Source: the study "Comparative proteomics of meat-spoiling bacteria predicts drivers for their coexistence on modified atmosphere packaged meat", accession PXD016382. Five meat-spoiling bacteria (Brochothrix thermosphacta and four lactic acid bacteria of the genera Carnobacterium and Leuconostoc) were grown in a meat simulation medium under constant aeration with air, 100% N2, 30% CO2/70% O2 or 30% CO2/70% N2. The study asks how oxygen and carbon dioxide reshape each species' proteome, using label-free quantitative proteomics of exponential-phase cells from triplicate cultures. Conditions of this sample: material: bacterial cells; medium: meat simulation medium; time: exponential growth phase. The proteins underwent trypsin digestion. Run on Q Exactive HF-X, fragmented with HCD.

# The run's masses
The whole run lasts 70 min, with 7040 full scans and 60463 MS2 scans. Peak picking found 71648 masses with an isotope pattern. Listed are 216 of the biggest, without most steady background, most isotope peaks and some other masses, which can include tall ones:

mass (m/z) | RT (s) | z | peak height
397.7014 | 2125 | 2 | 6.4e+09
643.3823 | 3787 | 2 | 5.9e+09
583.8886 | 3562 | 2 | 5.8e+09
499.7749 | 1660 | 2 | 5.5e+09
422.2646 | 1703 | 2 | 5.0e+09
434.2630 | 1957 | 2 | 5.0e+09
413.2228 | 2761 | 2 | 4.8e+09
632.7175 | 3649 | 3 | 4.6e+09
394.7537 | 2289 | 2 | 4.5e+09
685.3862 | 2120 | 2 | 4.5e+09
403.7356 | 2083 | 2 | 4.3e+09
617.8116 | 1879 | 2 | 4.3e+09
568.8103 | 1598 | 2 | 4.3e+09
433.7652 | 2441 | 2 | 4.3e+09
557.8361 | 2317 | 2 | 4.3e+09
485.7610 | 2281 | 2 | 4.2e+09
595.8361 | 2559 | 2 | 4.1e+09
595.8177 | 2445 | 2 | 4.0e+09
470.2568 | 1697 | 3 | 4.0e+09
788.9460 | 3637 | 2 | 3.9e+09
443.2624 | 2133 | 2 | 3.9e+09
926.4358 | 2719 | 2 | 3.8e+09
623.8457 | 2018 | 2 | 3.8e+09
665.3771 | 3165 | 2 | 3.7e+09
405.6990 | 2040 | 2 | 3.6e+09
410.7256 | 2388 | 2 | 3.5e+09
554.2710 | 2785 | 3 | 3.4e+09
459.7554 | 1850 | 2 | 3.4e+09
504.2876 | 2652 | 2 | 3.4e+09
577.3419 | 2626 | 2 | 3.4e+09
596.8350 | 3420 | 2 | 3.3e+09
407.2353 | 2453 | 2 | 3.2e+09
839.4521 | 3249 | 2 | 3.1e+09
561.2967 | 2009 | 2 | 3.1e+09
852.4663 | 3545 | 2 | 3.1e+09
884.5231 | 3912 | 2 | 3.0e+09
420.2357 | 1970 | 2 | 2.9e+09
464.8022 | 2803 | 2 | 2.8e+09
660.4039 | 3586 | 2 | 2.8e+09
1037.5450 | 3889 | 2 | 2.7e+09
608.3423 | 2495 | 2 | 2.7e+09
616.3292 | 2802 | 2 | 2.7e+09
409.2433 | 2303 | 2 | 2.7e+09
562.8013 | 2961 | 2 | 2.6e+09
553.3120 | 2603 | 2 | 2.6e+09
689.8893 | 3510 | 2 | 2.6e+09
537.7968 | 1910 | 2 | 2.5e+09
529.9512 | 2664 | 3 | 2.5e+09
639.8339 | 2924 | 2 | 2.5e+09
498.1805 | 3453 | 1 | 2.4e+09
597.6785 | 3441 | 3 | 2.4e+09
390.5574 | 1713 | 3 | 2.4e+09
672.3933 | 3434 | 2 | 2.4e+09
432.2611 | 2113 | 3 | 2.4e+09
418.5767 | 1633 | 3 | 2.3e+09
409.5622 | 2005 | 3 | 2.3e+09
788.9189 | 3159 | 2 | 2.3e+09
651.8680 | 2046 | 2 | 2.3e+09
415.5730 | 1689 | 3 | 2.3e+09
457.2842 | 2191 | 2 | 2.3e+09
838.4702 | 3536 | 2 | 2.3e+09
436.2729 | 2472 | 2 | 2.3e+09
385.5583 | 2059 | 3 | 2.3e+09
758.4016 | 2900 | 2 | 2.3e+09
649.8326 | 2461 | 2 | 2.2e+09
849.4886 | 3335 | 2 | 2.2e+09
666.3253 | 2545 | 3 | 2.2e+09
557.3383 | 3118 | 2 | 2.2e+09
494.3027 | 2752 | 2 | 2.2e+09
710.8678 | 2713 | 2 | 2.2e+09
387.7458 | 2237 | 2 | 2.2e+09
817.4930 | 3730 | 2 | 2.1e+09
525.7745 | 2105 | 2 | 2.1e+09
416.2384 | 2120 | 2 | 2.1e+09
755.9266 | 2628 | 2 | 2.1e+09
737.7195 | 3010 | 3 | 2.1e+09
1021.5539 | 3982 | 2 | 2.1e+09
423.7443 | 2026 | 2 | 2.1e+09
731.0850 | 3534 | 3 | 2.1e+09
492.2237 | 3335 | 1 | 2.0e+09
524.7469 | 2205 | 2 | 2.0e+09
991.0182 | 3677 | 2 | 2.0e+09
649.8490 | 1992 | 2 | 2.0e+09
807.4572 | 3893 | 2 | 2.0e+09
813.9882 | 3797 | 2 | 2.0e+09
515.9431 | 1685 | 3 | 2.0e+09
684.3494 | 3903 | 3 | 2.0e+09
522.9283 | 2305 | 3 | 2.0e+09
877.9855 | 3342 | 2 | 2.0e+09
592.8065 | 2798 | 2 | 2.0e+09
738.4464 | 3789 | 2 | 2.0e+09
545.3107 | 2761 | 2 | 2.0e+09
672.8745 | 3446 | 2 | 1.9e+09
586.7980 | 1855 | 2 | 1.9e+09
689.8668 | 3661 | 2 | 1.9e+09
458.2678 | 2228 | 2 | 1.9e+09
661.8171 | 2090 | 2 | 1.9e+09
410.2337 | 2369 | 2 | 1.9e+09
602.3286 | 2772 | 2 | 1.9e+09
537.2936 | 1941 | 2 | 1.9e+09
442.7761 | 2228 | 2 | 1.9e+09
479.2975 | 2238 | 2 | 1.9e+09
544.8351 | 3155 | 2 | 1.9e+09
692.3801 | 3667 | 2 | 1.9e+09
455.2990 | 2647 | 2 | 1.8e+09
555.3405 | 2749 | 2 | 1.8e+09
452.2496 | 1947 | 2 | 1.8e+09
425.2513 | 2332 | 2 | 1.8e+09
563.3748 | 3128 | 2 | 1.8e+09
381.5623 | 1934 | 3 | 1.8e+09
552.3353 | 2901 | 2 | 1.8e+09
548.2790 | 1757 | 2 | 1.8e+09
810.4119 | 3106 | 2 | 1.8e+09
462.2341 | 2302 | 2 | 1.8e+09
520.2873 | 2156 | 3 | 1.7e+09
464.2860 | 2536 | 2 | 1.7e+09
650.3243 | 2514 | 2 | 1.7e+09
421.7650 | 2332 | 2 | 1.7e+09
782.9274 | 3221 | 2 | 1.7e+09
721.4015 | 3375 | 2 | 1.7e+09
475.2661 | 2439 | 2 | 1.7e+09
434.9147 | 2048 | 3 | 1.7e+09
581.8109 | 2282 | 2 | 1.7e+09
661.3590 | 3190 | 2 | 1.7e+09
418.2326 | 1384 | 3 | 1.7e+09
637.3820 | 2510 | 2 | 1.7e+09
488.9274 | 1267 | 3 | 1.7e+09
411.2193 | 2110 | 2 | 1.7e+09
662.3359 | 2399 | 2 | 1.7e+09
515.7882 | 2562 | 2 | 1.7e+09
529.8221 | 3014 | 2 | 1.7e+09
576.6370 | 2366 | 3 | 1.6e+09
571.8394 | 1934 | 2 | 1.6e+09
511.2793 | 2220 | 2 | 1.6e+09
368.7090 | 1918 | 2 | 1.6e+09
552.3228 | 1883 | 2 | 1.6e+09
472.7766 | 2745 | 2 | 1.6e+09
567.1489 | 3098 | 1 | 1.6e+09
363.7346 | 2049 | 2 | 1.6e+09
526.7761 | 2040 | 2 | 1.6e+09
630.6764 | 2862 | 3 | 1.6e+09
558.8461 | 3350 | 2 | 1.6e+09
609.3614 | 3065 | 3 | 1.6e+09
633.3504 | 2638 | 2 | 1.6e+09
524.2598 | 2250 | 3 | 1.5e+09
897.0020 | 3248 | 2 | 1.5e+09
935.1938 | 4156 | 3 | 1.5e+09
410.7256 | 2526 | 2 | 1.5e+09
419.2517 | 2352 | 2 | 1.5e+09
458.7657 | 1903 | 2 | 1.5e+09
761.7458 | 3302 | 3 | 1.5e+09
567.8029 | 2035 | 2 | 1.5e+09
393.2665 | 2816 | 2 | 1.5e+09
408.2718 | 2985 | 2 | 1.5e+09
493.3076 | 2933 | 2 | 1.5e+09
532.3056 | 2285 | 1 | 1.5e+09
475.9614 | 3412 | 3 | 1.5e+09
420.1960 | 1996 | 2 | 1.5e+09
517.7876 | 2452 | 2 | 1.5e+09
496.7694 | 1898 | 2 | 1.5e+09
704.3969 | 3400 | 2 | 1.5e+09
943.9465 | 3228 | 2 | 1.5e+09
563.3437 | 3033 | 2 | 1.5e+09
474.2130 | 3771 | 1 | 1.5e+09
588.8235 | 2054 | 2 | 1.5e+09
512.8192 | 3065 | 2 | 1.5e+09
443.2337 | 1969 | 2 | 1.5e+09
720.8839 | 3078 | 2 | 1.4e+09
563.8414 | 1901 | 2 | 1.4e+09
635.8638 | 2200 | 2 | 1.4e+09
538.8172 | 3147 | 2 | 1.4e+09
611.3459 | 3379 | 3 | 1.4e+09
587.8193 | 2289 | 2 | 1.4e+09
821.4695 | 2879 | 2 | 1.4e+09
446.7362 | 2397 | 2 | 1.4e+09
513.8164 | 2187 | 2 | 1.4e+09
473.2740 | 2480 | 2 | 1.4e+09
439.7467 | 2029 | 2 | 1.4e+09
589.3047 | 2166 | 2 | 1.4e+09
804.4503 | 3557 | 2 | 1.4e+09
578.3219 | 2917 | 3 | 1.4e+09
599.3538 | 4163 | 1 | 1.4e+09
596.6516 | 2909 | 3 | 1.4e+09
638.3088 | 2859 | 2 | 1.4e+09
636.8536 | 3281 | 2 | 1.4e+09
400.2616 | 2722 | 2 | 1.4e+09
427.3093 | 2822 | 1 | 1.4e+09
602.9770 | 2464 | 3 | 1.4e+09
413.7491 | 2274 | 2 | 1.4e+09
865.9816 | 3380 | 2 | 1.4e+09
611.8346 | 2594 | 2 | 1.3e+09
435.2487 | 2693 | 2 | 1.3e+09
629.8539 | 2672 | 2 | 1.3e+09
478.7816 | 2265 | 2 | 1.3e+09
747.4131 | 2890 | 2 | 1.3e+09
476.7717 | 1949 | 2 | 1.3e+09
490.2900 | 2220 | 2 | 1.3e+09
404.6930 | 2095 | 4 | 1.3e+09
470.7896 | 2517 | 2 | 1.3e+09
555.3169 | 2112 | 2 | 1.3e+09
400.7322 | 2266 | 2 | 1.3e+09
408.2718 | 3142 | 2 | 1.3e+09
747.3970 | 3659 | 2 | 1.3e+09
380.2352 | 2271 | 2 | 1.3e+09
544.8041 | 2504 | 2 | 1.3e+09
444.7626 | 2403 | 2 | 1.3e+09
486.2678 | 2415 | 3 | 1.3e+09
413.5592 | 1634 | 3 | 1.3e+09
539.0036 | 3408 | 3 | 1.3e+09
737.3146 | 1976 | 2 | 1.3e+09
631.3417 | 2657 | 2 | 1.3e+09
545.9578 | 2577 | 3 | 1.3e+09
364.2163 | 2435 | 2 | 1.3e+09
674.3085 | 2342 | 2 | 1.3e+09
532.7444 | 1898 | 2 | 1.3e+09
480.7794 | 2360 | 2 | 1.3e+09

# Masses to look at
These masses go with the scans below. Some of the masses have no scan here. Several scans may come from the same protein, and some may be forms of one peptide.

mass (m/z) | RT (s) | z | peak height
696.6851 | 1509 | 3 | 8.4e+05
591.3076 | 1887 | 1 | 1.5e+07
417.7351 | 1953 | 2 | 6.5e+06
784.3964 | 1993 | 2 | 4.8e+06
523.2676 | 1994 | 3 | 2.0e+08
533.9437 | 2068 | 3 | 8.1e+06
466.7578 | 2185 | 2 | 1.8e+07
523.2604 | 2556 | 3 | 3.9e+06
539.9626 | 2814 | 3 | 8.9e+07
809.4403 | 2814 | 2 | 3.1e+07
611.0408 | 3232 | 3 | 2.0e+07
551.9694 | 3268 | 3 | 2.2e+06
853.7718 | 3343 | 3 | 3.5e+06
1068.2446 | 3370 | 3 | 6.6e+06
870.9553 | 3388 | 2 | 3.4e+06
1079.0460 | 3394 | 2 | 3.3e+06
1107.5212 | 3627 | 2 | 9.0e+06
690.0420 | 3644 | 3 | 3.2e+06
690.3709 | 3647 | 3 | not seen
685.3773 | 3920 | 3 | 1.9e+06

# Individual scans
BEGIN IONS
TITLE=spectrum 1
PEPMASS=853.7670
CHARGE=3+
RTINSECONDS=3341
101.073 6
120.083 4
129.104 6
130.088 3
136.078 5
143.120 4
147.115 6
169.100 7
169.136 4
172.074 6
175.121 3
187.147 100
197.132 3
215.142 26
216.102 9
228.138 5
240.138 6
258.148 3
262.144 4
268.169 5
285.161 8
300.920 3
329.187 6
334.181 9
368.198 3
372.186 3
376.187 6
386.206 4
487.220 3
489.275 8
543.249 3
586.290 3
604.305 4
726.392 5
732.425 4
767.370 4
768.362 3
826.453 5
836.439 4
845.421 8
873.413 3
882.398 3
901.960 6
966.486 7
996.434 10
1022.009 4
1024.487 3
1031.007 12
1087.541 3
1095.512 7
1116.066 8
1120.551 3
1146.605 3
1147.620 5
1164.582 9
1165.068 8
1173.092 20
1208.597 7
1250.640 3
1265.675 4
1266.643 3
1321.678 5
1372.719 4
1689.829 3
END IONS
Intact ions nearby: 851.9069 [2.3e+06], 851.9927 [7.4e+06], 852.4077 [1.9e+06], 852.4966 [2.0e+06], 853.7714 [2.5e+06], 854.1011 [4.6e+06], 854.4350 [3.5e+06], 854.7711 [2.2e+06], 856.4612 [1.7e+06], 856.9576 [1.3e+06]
Leading candidate: TINGLEEISSGHLLVNDYDLNDK 99%
Peak identities: y1 +K (147.12), y2 +D (262.14), y3 +N (376.19), y4 +L (489.28), y5 +D (604.31), y6 +Y (767.37), y7 +D (882.40), y8 +N (996.43), y9 +V (1095.51), y10 +L (1208.60), y11 +L (1321.68), y15 (1689.83), y15^2 (845.42), y16^2 +I (901.96), y17^2 +E (966.49), y18^2 +E (1031.01), y19^2 +L (1087.54), y20^2 +G (1116.07), y21^2 +N (1173.09), b2 +TI (215.14), b3 +N (329.19), b4 +G (386.21), y1-H2O (129.10), y1-NH3 (130.09), y5-H2O (586.29), y18-H2O^2 (1022.01), y21-NH3^2 (1164.58), b2-H2O (197.13), b4-H2O (368.20), a2 (187.15), int(NG) (172.07), int(IN) (228.14), int(ING) (285.16), Imm-Y (136.08)

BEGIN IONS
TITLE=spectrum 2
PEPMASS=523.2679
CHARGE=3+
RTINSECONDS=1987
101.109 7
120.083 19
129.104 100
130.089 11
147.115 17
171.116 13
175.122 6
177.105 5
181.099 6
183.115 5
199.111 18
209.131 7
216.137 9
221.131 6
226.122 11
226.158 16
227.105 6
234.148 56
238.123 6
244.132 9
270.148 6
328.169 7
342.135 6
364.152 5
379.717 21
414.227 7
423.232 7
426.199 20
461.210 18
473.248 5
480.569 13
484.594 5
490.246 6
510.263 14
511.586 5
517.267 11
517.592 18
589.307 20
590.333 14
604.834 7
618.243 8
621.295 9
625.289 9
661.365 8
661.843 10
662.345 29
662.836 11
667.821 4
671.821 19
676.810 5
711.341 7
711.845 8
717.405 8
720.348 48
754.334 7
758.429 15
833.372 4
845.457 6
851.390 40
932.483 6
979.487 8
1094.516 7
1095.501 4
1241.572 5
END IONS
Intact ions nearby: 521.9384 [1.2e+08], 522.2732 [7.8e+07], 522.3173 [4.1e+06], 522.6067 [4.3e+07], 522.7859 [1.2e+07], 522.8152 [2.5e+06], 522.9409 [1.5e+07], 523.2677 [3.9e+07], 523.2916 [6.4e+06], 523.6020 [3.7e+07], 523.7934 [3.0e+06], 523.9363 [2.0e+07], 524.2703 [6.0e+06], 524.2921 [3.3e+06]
Leading candidate: KPTFDKPEDFESK 99%
Peak identities: y1 +K (147.12), y2 +S (234.15), y4 +FE (510.26), y5 +D (625.29), y6 +E (754.33), y7 +P (851.39), y7^2 (426.20), y8 +K (979.49), y8^2 (490.25), y9 +D (1094.52), y10^2 +F (621.30), y11^2 +T (671.82), y12^2 +P (720.35), y12^3 (480.57), b2 +KP (226.16), b5 +TFD (589.31), b6 +K (717.41), b11^2 (667.82), b12^2 +S (711.34), y1-H2O (129.10), y1-NH3 (130.09), y2-H2O (216.14), y7-H2O (833.37), b2-NH3 (209.13), a1 (101.11), parent-H2O^3 (517.27), parent-NH3^3 (517.59), int(PT-CO) (171.12), int(PT-H2O) (181.10), int(PT) (199.11), int(PE) (227.11), int(DK) (244.13), int(PED) (342.14), int(TFD) (364.15), int(PTFD) (461.21), Imm-F (120.08), b12^2+i (711.85)

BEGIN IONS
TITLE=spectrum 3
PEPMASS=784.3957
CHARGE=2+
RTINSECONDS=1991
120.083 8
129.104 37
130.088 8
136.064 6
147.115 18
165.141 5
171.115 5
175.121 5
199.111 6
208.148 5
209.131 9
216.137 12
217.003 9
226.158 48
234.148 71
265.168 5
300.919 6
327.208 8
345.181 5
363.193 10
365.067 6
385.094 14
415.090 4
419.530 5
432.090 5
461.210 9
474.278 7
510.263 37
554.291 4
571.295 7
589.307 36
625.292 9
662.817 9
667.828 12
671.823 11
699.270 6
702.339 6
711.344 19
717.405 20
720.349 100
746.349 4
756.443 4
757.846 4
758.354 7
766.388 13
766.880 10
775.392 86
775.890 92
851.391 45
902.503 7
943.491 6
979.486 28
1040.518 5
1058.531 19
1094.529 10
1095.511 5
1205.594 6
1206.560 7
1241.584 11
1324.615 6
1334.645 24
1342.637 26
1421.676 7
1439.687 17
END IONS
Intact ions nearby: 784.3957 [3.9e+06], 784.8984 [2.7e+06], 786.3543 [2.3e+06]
The same neutral mass as scan 2, in a different charge state and at about the same time. Shared peaks include that scan's y1, y2, y4, y5, y7, y8, y11^2 and y12^2.
Leading candidate: KPTFDKPEDFESK 99%
Peak identities: y1 +K (147.12), y2 +S (234.15), y3 +E (363.19), y4 +F (510.26), y5 +D (625.29), y7 +PE (851.39), y8 +K (979.49), y10 +FD (1241.58), y11 +T (1342.64), y11^2 (671.82), y12 +P (1439.69), y12^2 (720.35), b2 +KP (226.16), b3 +T (327.21), b4 +F (474.28), b5 +D (589.31), b6 +K (717.41), b9 +PED (1058.53), b10 +F (1205.59), b11 +E (1334.65), b11^2 (667.83), b12 +S (1421.68), b12^2 (711.34), y1-H2O (129.10), y1-NH3 (130.09), y2-H2O (216.14), y3-H2O (345.18), y11-H2O (1324.62), y11-H2O^2 (662.82), b2-H2O (208.15), b2-NH3 (209.13), b5-H2O (571.30), b9-H2O (1040.52), b12-H2O^2 (702.34), parent-H2O^2 (775.39), parent-NH3^2 (775.89), int(PT-CO) (171.12), int(PT) (199.11), int(PTFD) (461.21), Imm-F (120.08)

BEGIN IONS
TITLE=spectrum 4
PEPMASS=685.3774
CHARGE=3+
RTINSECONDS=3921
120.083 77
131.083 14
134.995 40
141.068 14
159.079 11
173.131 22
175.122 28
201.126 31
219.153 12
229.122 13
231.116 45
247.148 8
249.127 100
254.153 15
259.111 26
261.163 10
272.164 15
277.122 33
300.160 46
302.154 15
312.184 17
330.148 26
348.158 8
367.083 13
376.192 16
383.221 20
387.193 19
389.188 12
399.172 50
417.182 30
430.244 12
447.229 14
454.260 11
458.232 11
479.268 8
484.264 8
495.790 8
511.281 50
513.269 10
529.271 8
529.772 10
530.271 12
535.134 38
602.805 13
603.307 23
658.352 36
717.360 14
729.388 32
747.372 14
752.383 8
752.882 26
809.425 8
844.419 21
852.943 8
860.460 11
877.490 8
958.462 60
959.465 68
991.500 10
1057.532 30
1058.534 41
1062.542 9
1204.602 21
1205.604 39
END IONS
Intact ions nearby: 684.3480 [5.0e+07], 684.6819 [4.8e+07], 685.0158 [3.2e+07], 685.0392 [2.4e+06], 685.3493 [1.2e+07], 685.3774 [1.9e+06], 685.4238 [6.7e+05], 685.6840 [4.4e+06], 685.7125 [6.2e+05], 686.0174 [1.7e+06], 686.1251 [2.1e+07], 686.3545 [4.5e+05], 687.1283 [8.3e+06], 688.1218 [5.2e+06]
Leading candidate: HELVPTTVLAMLDEQLSR isolated at M+2 80%
Peak identities: y1 +R (175.12), y6 (747.37), y7 +L (860.46), y8 +M (991.50), y9 +A (1062.54), b4 (479.27), b8 (877.49), b9^2 +L (495.79), b8-H2O^2 (430.24)

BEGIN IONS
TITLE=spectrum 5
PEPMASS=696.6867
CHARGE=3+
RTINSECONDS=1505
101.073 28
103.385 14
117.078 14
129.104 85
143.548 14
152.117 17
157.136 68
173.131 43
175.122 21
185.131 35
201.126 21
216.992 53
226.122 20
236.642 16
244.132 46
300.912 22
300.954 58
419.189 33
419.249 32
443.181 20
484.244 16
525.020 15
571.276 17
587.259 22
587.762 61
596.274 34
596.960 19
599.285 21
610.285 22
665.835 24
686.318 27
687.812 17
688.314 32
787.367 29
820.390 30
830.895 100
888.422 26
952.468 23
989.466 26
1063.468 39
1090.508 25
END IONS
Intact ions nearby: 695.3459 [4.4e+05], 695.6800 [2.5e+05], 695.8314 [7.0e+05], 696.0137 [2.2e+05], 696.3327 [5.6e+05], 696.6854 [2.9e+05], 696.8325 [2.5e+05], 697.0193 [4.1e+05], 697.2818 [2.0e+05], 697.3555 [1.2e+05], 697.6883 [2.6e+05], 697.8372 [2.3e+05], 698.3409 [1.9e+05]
Leading candidate: AIDKPESEKTTTTSSYSSR 99%
Peak identities: y1 +R (175.12), y5 (599.29), y6 +S (686.32), y7 +T (787.37), y8 +T (888.42), y9 +T (989.47), y10 +T (1090.51), y15^2 (830.90), y17^2 +DK (952.47), b2 +AI (185.13), a2 (157.14), int(PESE) (443.18), int(PESEK) (571.28)

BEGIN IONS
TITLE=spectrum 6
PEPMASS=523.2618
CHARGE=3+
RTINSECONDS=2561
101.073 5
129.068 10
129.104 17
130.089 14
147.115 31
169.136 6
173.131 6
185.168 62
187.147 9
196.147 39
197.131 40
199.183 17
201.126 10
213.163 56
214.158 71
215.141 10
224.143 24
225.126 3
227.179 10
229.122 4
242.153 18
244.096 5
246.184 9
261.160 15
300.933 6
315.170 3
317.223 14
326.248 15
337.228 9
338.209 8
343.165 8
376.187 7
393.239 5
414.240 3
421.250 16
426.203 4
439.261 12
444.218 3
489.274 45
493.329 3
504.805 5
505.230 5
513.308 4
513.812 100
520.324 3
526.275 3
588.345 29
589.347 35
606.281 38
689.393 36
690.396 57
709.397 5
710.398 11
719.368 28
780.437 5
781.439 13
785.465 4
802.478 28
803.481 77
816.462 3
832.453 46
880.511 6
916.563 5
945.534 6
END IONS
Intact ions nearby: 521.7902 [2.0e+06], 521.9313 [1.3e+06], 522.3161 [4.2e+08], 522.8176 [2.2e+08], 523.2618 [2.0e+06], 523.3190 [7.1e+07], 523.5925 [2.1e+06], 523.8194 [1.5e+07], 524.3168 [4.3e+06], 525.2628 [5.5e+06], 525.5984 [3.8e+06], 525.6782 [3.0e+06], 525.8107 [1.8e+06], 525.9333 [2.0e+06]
Leading candidate: unidentified

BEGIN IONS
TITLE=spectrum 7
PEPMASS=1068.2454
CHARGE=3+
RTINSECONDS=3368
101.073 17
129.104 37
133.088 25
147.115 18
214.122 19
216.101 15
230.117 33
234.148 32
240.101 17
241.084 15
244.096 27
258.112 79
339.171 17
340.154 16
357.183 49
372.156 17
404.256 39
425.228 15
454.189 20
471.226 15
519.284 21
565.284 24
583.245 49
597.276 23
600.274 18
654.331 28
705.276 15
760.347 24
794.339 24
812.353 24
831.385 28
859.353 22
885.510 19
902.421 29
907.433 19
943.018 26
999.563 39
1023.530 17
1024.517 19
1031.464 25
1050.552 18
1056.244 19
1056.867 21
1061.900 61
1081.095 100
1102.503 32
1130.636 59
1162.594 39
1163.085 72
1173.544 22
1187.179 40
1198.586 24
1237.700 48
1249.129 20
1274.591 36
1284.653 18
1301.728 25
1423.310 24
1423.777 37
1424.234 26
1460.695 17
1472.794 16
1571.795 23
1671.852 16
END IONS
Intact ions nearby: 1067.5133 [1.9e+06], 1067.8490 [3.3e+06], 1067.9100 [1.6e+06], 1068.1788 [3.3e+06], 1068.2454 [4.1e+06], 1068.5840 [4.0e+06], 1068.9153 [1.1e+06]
Leading candidate: QEVNEQTLVYLDNAATSQKPQIVIDAVSK isolated at M+1 90%
Peak identities: y1 +K (147.12), y2 +S (234.15), y4 +AV (404.26), y5 +D (519.28), y17^2 (885.51), y18^2 +D (943.02), y19^2 +L (999.56), y20^2 +Y (1081.10), y21^2 +V (1130.64), y22^2 +L (1187.18), y23^2 +T (1237.70), y24^2 +Q (1301.73), b2 +QE (258.11), b3 +V (357.18), b4 +N (471.23), b5 +E (600.27), y1-H2O (129.10), b2-H2O (240.10), b2-NH3 (241.08), b3-H2O (339.17), b3-NH3 (340.15), b5-NH3 (583.25), b7-NH3 (812.35), b9-H2O (1023.53), b9-NH3 (1024.52), a1 (101.07), a2 (230.12), parent-H2O^3 (1061.90), int(VN) (214.12), int(SQ) (216.10), int(NE) (244.10), int(NEQ) (372.16)

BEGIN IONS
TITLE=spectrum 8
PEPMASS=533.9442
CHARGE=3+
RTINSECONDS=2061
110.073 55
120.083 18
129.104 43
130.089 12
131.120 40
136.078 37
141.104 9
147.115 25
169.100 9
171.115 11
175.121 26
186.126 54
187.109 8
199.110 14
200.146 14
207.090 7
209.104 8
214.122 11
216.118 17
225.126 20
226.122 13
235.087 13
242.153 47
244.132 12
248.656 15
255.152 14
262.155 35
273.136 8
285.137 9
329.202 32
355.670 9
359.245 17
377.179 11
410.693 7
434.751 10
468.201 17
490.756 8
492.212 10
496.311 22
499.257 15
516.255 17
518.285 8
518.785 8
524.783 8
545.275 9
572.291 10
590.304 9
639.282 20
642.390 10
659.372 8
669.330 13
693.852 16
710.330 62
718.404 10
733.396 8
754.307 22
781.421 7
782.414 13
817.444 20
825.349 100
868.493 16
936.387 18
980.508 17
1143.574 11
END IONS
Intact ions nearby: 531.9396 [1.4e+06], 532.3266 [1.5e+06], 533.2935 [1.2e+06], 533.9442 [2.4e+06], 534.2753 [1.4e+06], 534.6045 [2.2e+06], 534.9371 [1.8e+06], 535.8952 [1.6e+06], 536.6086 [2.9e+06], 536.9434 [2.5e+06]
Leading candidate: NVDKYYGTYHALR 99%
Peak identities: y1 +R (175.12), y3 +AL (359.25), y4 +H (496.31), y4^2 (248.66), y5 +Y (659.37), y7 +GT (817.44), y8 +Y (980.51), y8^2 (490.76), y9 +Y (1143.57), y9^2 (572.29), y11^2 +DK (693.85), b2 +NV (214.12), a2 (186.13), Imm-H (110.07), Imm-Y (136.08)

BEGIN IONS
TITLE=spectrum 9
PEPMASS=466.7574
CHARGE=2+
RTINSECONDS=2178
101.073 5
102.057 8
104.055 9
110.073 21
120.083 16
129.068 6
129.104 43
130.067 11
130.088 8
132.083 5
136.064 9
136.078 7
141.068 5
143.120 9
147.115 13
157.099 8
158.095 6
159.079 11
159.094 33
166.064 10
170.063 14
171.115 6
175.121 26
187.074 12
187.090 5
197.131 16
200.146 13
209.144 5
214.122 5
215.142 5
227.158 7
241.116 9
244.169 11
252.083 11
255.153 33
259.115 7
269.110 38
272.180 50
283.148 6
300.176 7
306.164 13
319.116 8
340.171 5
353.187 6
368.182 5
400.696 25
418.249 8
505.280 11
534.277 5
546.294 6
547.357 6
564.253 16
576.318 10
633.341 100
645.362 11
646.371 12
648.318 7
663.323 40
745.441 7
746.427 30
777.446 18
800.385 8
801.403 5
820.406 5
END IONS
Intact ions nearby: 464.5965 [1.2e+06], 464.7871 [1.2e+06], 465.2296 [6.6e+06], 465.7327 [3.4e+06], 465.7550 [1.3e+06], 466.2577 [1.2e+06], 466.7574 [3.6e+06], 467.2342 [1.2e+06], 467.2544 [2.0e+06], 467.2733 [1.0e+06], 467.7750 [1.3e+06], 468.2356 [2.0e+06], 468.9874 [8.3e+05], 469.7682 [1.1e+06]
Leading candidate: WLGASATAR 99%
Peak identities: y1 +R (175.12), y4 +ATA (418.25), y5 +S (505.28), y6 +A (576.32), y7 +G (633.34), y8 +L (746.43), b2 +WL (300.18), y1-NH3 (158.10), a2 (272.18), Imm-W (159.09)

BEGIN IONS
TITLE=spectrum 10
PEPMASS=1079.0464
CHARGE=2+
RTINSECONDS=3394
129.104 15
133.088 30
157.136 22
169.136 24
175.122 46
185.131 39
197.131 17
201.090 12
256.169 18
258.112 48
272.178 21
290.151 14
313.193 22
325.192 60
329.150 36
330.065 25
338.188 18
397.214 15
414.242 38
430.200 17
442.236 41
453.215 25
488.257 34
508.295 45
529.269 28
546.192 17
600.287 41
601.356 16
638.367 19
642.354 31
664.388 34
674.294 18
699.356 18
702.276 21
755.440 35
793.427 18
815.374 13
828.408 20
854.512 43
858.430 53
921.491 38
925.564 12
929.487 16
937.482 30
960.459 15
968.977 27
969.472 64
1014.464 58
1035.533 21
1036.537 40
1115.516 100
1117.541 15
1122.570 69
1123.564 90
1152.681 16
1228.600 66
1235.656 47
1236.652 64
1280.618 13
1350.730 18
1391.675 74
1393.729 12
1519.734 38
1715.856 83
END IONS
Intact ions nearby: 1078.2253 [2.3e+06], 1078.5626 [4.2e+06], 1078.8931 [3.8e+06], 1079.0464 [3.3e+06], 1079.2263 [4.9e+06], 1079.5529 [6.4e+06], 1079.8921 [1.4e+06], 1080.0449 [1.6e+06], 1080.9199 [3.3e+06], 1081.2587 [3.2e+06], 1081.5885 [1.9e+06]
Leading candidate: ALAGEPVQYITGEEVFYDR 99%
Peak identities: y1 +R (175.12), y2 +D (290.15), y3 +Y (453.22), y4 +F (600.29), y5 +V (699.36), y6 +E (828.41), y8 +GE (1014.46), y9 +T (1115.52), y10 +I (1228.60), y11 +Y (1391.68), y12 +Q (1519.73), y14 +PV (1715.86), y14^2 (858.43), b2 +AL (185.13), b3 +A (256.17), b4 +G (313.19), b5 +E (442.24), b9 (929.49), a2 (157.14), a5 (414.24), int(AGE) (258.11), int(PVQ) (325.19), int(PVQY) (488.26)

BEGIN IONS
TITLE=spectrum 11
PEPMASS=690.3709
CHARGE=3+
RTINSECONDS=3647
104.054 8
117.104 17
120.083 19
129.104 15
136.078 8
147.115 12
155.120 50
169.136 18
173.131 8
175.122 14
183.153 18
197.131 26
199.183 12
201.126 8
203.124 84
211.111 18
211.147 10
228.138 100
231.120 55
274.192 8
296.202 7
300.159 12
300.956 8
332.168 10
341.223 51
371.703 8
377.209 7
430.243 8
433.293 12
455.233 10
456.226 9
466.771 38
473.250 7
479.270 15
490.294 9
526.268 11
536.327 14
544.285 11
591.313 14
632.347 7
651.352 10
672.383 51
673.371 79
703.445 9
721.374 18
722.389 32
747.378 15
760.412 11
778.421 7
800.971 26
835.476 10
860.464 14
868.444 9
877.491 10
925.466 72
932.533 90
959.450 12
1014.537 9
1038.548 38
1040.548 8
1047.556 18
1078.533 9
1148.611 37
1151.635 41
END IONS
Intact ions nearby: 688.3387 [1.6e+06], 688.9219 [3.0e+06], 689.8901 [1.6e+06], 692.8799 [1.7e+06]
Leading candidate: HELVPTTVLAM[+15.9949]LDEQLSR isolated at M+1 85%
Peak identities: y1 +R (175.12), y5 (632.35), y6 +D (747.38), y7 +L (860.46), y9 +AM[+15.9949] (1078.53), b4 (479.27), b7 +PTT (778.42), b8 +V (877.49), y9-CH4SO (1014.54), b7-H2O (760.41), b8-H2O^2 (430.24), Imm-M (104.05)

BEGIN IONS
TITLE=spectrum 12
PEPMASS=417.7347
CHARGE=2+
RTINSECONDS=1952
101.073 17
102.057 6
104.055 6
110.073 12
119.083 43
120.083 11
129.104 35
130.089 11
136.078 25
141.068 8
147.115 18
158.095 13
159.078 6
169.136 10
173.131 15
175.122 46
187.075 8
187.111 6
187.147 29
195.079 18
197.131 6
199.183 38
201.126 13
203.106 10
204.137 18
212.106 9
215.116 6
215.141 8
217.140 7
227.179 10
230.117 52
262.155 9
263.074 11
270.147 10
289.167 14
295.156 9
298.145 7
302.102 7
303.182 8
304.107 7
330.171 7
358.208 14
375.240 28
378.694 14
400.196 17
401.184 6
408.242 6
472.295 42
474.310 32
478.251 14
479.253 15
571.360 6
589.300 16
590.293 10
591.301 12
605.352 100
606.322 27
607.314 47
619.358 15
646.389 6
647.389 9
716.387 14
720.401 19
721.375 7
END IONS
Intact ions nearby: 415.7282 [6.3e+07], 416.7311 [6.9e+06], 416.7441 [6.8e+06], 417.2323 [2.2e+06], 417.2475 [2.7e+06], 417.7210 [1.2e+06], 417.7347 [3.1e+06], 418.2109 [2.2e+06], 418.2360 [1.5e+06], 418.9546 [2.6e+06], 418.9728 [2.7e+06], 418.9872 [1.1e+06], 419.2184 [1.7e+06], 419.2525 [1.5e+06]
Leading candidate: TQMVLSR 99%
Peak identities: y1 +R (175.12), y2 +S (262.16), y3 +L (375.24), y4 +V (474.31), y5 +M (605.35), y5^2 (303.18), b2 +TQ (230.12), y1-NH3 (158.10), y6-NH3 (716.39), b2-H2O (212.11), Imm-Q (101.07), Imm-M (104.06)

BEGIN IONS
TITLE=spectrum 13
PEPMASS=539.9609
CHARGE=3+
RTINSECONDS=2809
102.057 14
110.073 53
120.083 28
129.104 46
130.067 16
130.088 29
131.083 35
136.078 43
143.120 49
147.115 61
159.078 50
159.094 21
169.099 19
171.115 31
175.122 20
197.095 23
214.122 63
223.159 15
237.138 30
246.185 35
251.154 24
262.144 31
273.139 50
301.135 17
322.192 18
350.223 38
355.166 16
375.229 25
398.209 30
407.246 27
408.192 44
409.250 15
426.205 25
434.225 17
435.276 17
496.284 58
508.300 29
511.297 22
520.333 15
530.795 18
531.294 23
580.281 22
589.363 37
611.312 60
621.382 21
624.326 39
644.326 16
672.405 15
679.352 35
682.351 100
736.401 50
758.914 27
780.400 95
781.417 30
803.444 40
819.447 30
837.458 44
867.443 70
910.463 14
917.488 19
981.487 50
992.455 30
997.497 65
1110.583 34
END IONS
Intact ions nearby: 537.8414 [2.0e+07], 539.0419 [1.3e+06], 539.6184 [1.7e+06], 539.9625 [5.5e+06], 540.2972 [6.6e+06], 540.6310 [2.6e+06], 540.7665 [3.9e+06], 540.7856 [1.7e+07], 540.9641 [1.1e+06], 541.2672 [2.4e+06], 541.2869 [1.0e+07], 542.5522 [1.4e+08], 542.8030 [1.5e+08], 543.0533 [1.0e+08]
Leading candidate: TGLVHISEVADSYVK 99%
Peak identities: y1 +K (147.12), y2 +V (246.19), y3 +Y (409.25), y4 +S (496.28), y5 +D (611.31), y6 +A (682.35), y7 +V (781.42), y8 +E (910.46), y9 +S (997.50), y10 +I (1110.58), y11^2 +H (624.33), y14^2 +GLV (758.91), b2 +TG (159.08), b5 +LVH (508.30), b6 +I (621.38), b8 +SE (837.46), y1-H2O (129.10), y1-NH3 (130.09), b8-H2O (819.45), a2 (131.08), int(LVH) (350.22), int(GLVH) (407.25), Imm-E (102.06), Imm-H (110.07), Imm-Y (136.08)
Likely also present: VNMM[+15.9949]TLLDK/2 at m/z 540.78, with b2 (214.12), y2 (262.14), y3 (375.23), y5 (589.36), y6 (736.40), y7 (867.44), y8 (981.49)

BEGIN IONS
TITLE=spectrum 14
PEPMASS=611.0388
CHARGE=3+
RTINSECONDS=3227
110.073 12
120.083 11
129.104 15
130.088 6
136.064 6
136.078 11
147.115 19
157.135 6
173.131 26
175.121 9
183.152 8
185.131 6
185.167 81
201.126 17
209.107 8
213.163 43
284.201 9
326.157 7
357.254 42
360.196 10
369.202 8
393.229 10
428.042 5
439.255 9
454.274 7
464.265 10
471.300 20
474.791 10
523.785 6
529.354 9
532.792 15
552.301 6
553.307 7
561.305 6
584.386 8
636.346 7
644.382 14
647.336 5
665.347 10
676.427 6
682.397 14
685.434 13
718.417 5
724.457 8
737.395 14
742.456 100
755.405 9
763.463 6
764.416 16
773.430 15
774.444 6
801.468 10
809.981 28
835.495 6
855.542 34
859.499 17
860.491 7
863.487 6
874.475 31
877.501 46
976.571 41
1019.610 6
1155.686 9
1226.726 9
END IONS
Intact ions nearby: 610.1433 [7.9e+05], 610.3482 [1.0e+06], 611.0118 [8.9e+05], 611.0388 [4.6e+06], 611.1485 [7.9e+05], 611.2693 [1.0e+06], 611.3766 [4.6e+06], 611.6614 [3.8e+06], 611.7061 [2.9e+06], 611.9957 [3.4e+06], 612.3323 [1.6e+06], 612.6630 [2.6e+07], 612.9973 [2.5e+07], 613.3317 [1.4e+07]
Leading candidate: IVALAHASNVLGTINPIK 99%
Peak identities: y1 +K (147.12), y3 +PI (357.25), y4 +N (471.30), y5 +I (584.39), y6 +T (685.43), y7 +G (742.46), y8 +L (855.54), y11 +SNV (1155.69), y12 +A (1226.73), y13^2 +H (682.40), y16^2 +ALA (809.98), b2 +IV (213.16), b3 +A (284.20), b7 (676.43), b8 +S (763.46), b9 +N (877.50), b9^2 (439.26), b10 +V (976.57), y1-H2O (129.10), y1-NH3 (130.09), y4-NH3 (454.27), y16-NH3^2 (801.47), a2 (185.17), int(AL-CO) (157.14), int(AL) (185.13), int(AH) (209.11), int(ALAH) (393.23), Imm-H (110.07)

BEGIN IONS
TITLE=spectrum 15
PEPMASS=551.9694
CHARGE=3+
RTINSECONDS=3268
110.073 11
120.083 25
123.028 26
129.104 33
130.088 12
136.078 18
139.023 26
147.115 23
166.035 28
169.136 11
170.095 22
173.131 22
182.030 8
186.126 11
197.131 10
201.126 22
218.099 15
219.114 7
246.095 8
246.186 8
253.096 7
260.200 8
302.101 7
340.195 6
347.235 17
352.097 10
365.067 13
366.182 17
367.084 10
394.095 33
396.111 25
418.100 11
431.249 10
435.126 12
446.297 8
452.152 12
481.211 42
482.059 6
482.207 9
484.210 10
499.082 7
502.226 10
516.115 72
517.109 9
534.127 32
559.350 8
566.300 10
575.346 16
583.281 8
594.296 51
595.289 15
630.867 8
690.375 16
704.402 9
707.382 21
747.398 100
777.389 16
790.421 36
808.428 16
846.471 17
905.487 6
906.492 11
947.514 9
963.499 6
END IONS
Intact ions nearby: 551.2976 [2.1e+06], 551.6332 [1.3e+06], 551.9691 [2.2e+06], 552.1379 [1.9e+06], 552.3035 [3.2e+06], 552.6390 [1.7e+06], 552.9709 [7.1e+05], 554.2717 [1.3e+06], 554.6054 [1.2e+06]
Leading candidate: DIHDILTVGDEVTVK 99%
Peak identities: y1 +K (147.12), y2 +V (246.19), y3 +T (347.24), y4 +V (446.30), y5 +E (575.35), y6 +D (690.38), y7 +G (747.40), y8 +V (846.47), y9 +T (947.51), b3 +DIH (366.18), b4 +D (481.21), b5 +I (594.30), b6 +L (707.38), b7 +T (808.43), y1-H2O (129.10), y1-NH3 (130.09), b7-H2O (790.42), a2 (201.13), a5 (566.30), int(GDE) (302.10), Imm-H (110.07)

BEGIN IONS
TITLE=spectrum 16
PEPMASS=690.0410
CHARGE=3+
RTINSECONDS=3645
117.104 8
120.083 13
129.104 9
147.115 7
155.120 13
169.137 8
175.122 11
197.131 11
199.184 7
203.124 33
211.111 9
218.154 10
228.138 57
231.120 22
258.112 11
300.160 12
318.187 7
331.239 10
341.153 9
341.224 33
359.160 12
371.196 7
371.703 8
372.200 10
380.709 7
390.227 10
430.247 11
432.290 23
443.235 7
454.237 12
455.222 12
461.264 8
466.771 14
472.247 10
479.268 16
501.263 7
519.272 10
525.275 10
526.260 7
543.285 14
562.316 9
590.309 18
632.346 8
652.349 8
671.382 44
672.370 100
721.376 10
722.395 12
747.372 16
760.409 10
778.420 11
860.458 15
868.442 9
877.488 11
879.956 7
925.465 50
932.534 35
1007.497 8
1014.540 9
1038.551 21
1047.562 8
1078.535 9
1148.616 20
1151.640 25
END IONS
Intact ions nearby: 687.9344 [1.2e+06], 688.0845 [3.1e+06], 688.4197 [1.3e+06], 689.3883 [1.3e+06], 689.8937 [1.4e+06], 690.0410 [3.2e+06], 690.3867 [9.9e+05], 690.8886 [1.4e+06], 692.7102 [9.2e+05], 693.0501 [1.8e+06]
Leading candidate: HELVPTTVLAM[+15.9949]LDEQLSR 90%
Peak identities: y1 +R (175.12), y5 (632.35), y6 +D (747.37), y7 +L (860.46), y8 +M[+15.9949] (1007.50), y9 +A (1078.54), b4 (479.27), b7 +PTT (778.42), b8 +V (877.49), y9-CH4SO (1014.54), b7-H2O (760.41), b7-H2O^2 (380.71), b8-H2O^2 (430.25)
Likely also present: VMTDPIADFLTR/2 at m/z 689.86, with b2 (231.12), y6 (722.40), y8 (932.53), y9 (1047.56), y10 (1148.62)

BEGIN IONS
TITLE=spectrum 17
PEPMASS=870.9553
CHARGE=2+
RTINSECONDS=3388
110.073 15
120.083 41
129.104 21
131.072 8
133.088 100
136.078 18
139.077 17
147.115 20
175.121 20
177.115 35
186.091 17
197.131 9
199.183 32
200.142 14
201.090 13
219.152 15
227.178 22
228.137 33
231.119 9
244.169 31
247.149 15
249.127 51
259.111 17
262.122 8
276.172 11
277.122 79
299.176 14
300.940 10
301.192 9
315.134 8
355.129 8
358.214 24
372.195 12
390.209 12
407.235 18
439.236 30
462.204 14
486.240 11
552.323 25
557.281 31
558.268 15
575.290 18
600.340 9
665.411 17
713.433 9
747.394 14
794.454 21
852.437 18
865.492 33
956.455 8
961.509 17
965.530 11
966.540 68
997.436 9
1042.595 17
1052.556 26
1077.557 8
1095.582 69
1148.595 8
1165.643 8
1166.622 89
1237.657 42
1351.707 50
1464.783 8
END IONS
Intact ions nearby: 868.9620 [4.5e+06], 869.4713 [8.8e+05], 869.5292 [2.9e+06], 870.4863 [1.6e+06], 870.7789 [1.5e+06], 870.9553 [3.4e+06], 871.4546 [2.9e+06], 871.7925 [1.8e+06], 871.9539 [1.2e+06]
Leading candidate: EFINAAETAEIIYTR 99%
Peak identities: y1 +R (175.12), y2 +T (276.17), y3 +Y (439.24), y4 +I (552.32), y5 +I (665.41), y6 +E (794.45), y7 +A (865.49), y8 +T (966.54), y9 +E (1095.58), y10 +A (1166.62), y11 +A (1237.66), y12 +N (1351.71), y13 +I (1464.78), b2 +EF (277.12), b3 +I (390.21), b5 +NA (575.29), b2-H2O (259.11), b3-H2O (372.20), b4-H2O (486.24), b5-H2O (557.28), b5-NH3 (558.27), a2 (249.13), int(NA) (186.09), int(II-CO) (199.18), int(IN-CO) (200.14), int(AE) (201.09), int(II) (227.18), int(IN) (228.14), int(INA) (299.18), Imm-F (120.08), Imm-Y (136.08)

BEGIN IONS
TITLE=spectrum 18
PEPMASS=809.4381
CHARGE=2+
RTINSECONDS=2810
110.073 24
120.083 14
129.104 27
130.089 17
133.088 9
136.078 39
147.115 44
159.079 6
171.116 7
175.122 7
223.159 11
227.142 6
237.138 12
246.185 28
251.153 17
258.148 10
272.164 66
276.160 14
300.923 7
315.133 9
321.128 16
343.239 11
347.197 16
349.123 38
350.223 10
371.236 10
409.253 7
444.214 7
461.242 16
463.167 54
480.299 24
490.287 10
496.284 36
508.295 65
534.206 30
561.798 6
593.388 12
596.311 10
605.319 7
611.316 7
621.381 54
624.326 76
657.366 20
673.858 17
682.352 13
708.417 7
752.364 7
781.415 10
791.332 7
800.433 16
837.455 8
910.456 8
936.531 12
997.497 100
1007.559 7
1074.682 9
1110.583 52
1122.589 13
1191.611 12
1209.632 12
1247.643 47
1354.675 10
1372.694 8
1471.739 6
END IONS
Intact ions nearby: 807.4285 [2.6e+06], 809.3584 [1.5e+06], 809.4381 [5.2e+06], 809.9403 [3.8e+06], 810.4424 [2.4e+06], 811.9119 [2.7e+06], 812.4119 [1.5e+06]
The same neutral mass as scan 13, at another charge and at about the same time. Recurring here: scan 13's y4, y5, y6, y7, y8, y9, y10 and y11^2.
Leading candidate: TGLVHISEVADSYVK 99%
Peak identities: y1 +K (147.12), y2 +V (246.19), y3 +Y (409.25), y4 +S (496.28), y5 +D (611.32), y6 +A (682.35), y7 +V (781.42), y8 +E (910.46), y9 +S (997.50), y10 +I (1110.58), y11 +H (1247.64), y11^2 (624.33), y12^2 +V (673.86), b2 +TG (159.08), b3 +L (272.16), b4 +V (371.24), b5 +H (508.30), b6 +I (621.38), b7 +S (708.42), b8 +E (837.46), b9 +V (936.53), b10 +A (1007.56), b11 +D (1122.59), b11^2 (561.80), b12 +S (1209.63), b12^2 (605.32), b13 +Y (1372.69), b14 +V (1471.74), y1-H2O (129.10), y1-NH3 (130.09), b5-H2O (490.29), b12-H2O (1191.61), b12-H2O^2 (596.31), b13-H2O (1354.68), a4 (343.24), a5 (480.30), a6 (593.39), parent-H2O^2 (800.43), int(GL) (171.12), int(HI-CO) (223.16), int(VH) (237.14), int(HI) (251.15), int(LVH) (350.22), Imm-H (110.07), Imm-Y (136.08)

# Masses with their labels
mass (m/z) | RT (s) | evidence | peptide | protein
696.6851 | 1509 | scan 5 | AIDKPESEKTTTTSSYSSR | Putative RNA degradation protein (A0A1D2JZ21)
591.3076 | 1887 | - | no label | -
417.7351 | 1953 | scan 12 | TQMVLSR | prmC
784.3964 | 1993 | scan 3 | KPTFDKPEDFESK | Putative RNA degradation protein (A0A1D2JZ21)
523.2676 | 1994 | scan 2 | KPTFDKPEDFESK | Putative RNA degradation protein (A0A1D2JZ21)
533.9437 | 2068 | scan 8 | NVDKYYGTYHALR | glnQ
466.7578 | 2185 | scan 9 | WLGASATAR | sufS
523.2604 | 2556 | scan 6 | no label | -
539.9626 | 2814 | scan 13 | TGLVHISEVADSYVK | Putative RNA degradation protein (A0A1D2JZ21)
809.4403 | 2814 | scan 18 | TGLVHISEVADSYVK | Putative RNA degradation protein (A0A1D2JZ21)
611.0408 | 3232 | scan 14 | IVALAHASNVLGTINPIK | sufS
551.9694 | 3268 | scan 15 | DIHDILTVGDEVTVK | Putative RNA degradation protein (A0A1D2JZ21)
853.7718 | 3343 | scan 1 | TINGLEEISSGHLLVNDYDLNDK | glnQ
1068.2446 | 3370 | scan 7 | QEVNEQTLVYLDNAATSQKPQIVIDAVSK isolated at M+1 | sufS
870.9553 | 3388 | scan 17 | EFINAAETAEIIYTR | sufS
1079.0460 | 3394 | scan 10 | ALAGEPVQYITGEEVFYDR | prmC
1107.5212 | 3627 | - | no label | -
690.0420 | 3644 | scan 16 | HELVPTTVLAM[+15.9949]LDEQLSR | prmC
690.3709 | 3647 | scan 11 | HELVPTTVLAM[+15.9949]LDEQLSR isolated at M+1 | prmC
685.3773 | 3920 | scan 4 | HELVPTTVLAMLDEQLSR isolated at M+2 (uncertain) | prmC, if the peptide is right

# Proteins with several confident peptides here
- Scans 1 and 8: 2 peptides of Amino acid ABC transporter ATP-binding protein (glnQ, A0A1D2KR30). These scans cover residues 6-18 and 46-68 of its 242 residues.
- Scans 2, 3, 5, 13, 15 and 18: 4 peptides of Putative RNA degradation protein (BTBSAS_60010, A0A1D2JZ21). These scans cover residues 30-59, 76-94 and 102-114 of its 145 residues.
- Scans 7, 9, 14 and 17: 4 peptides of Cysteine desulfurase (sufS, A0A1D2JWC2). These scans cover residues 15-43, 76-90, 165-182 and 371-379 of its 410 residues.
- Scans 10, 11, 12 and 16: 3 peptides of Release factor glutamine methyltransferase (prmC, A0A1D2LSR5). These scans cover residues 37-80 of its 280 residues. Scan 4 may belong here too.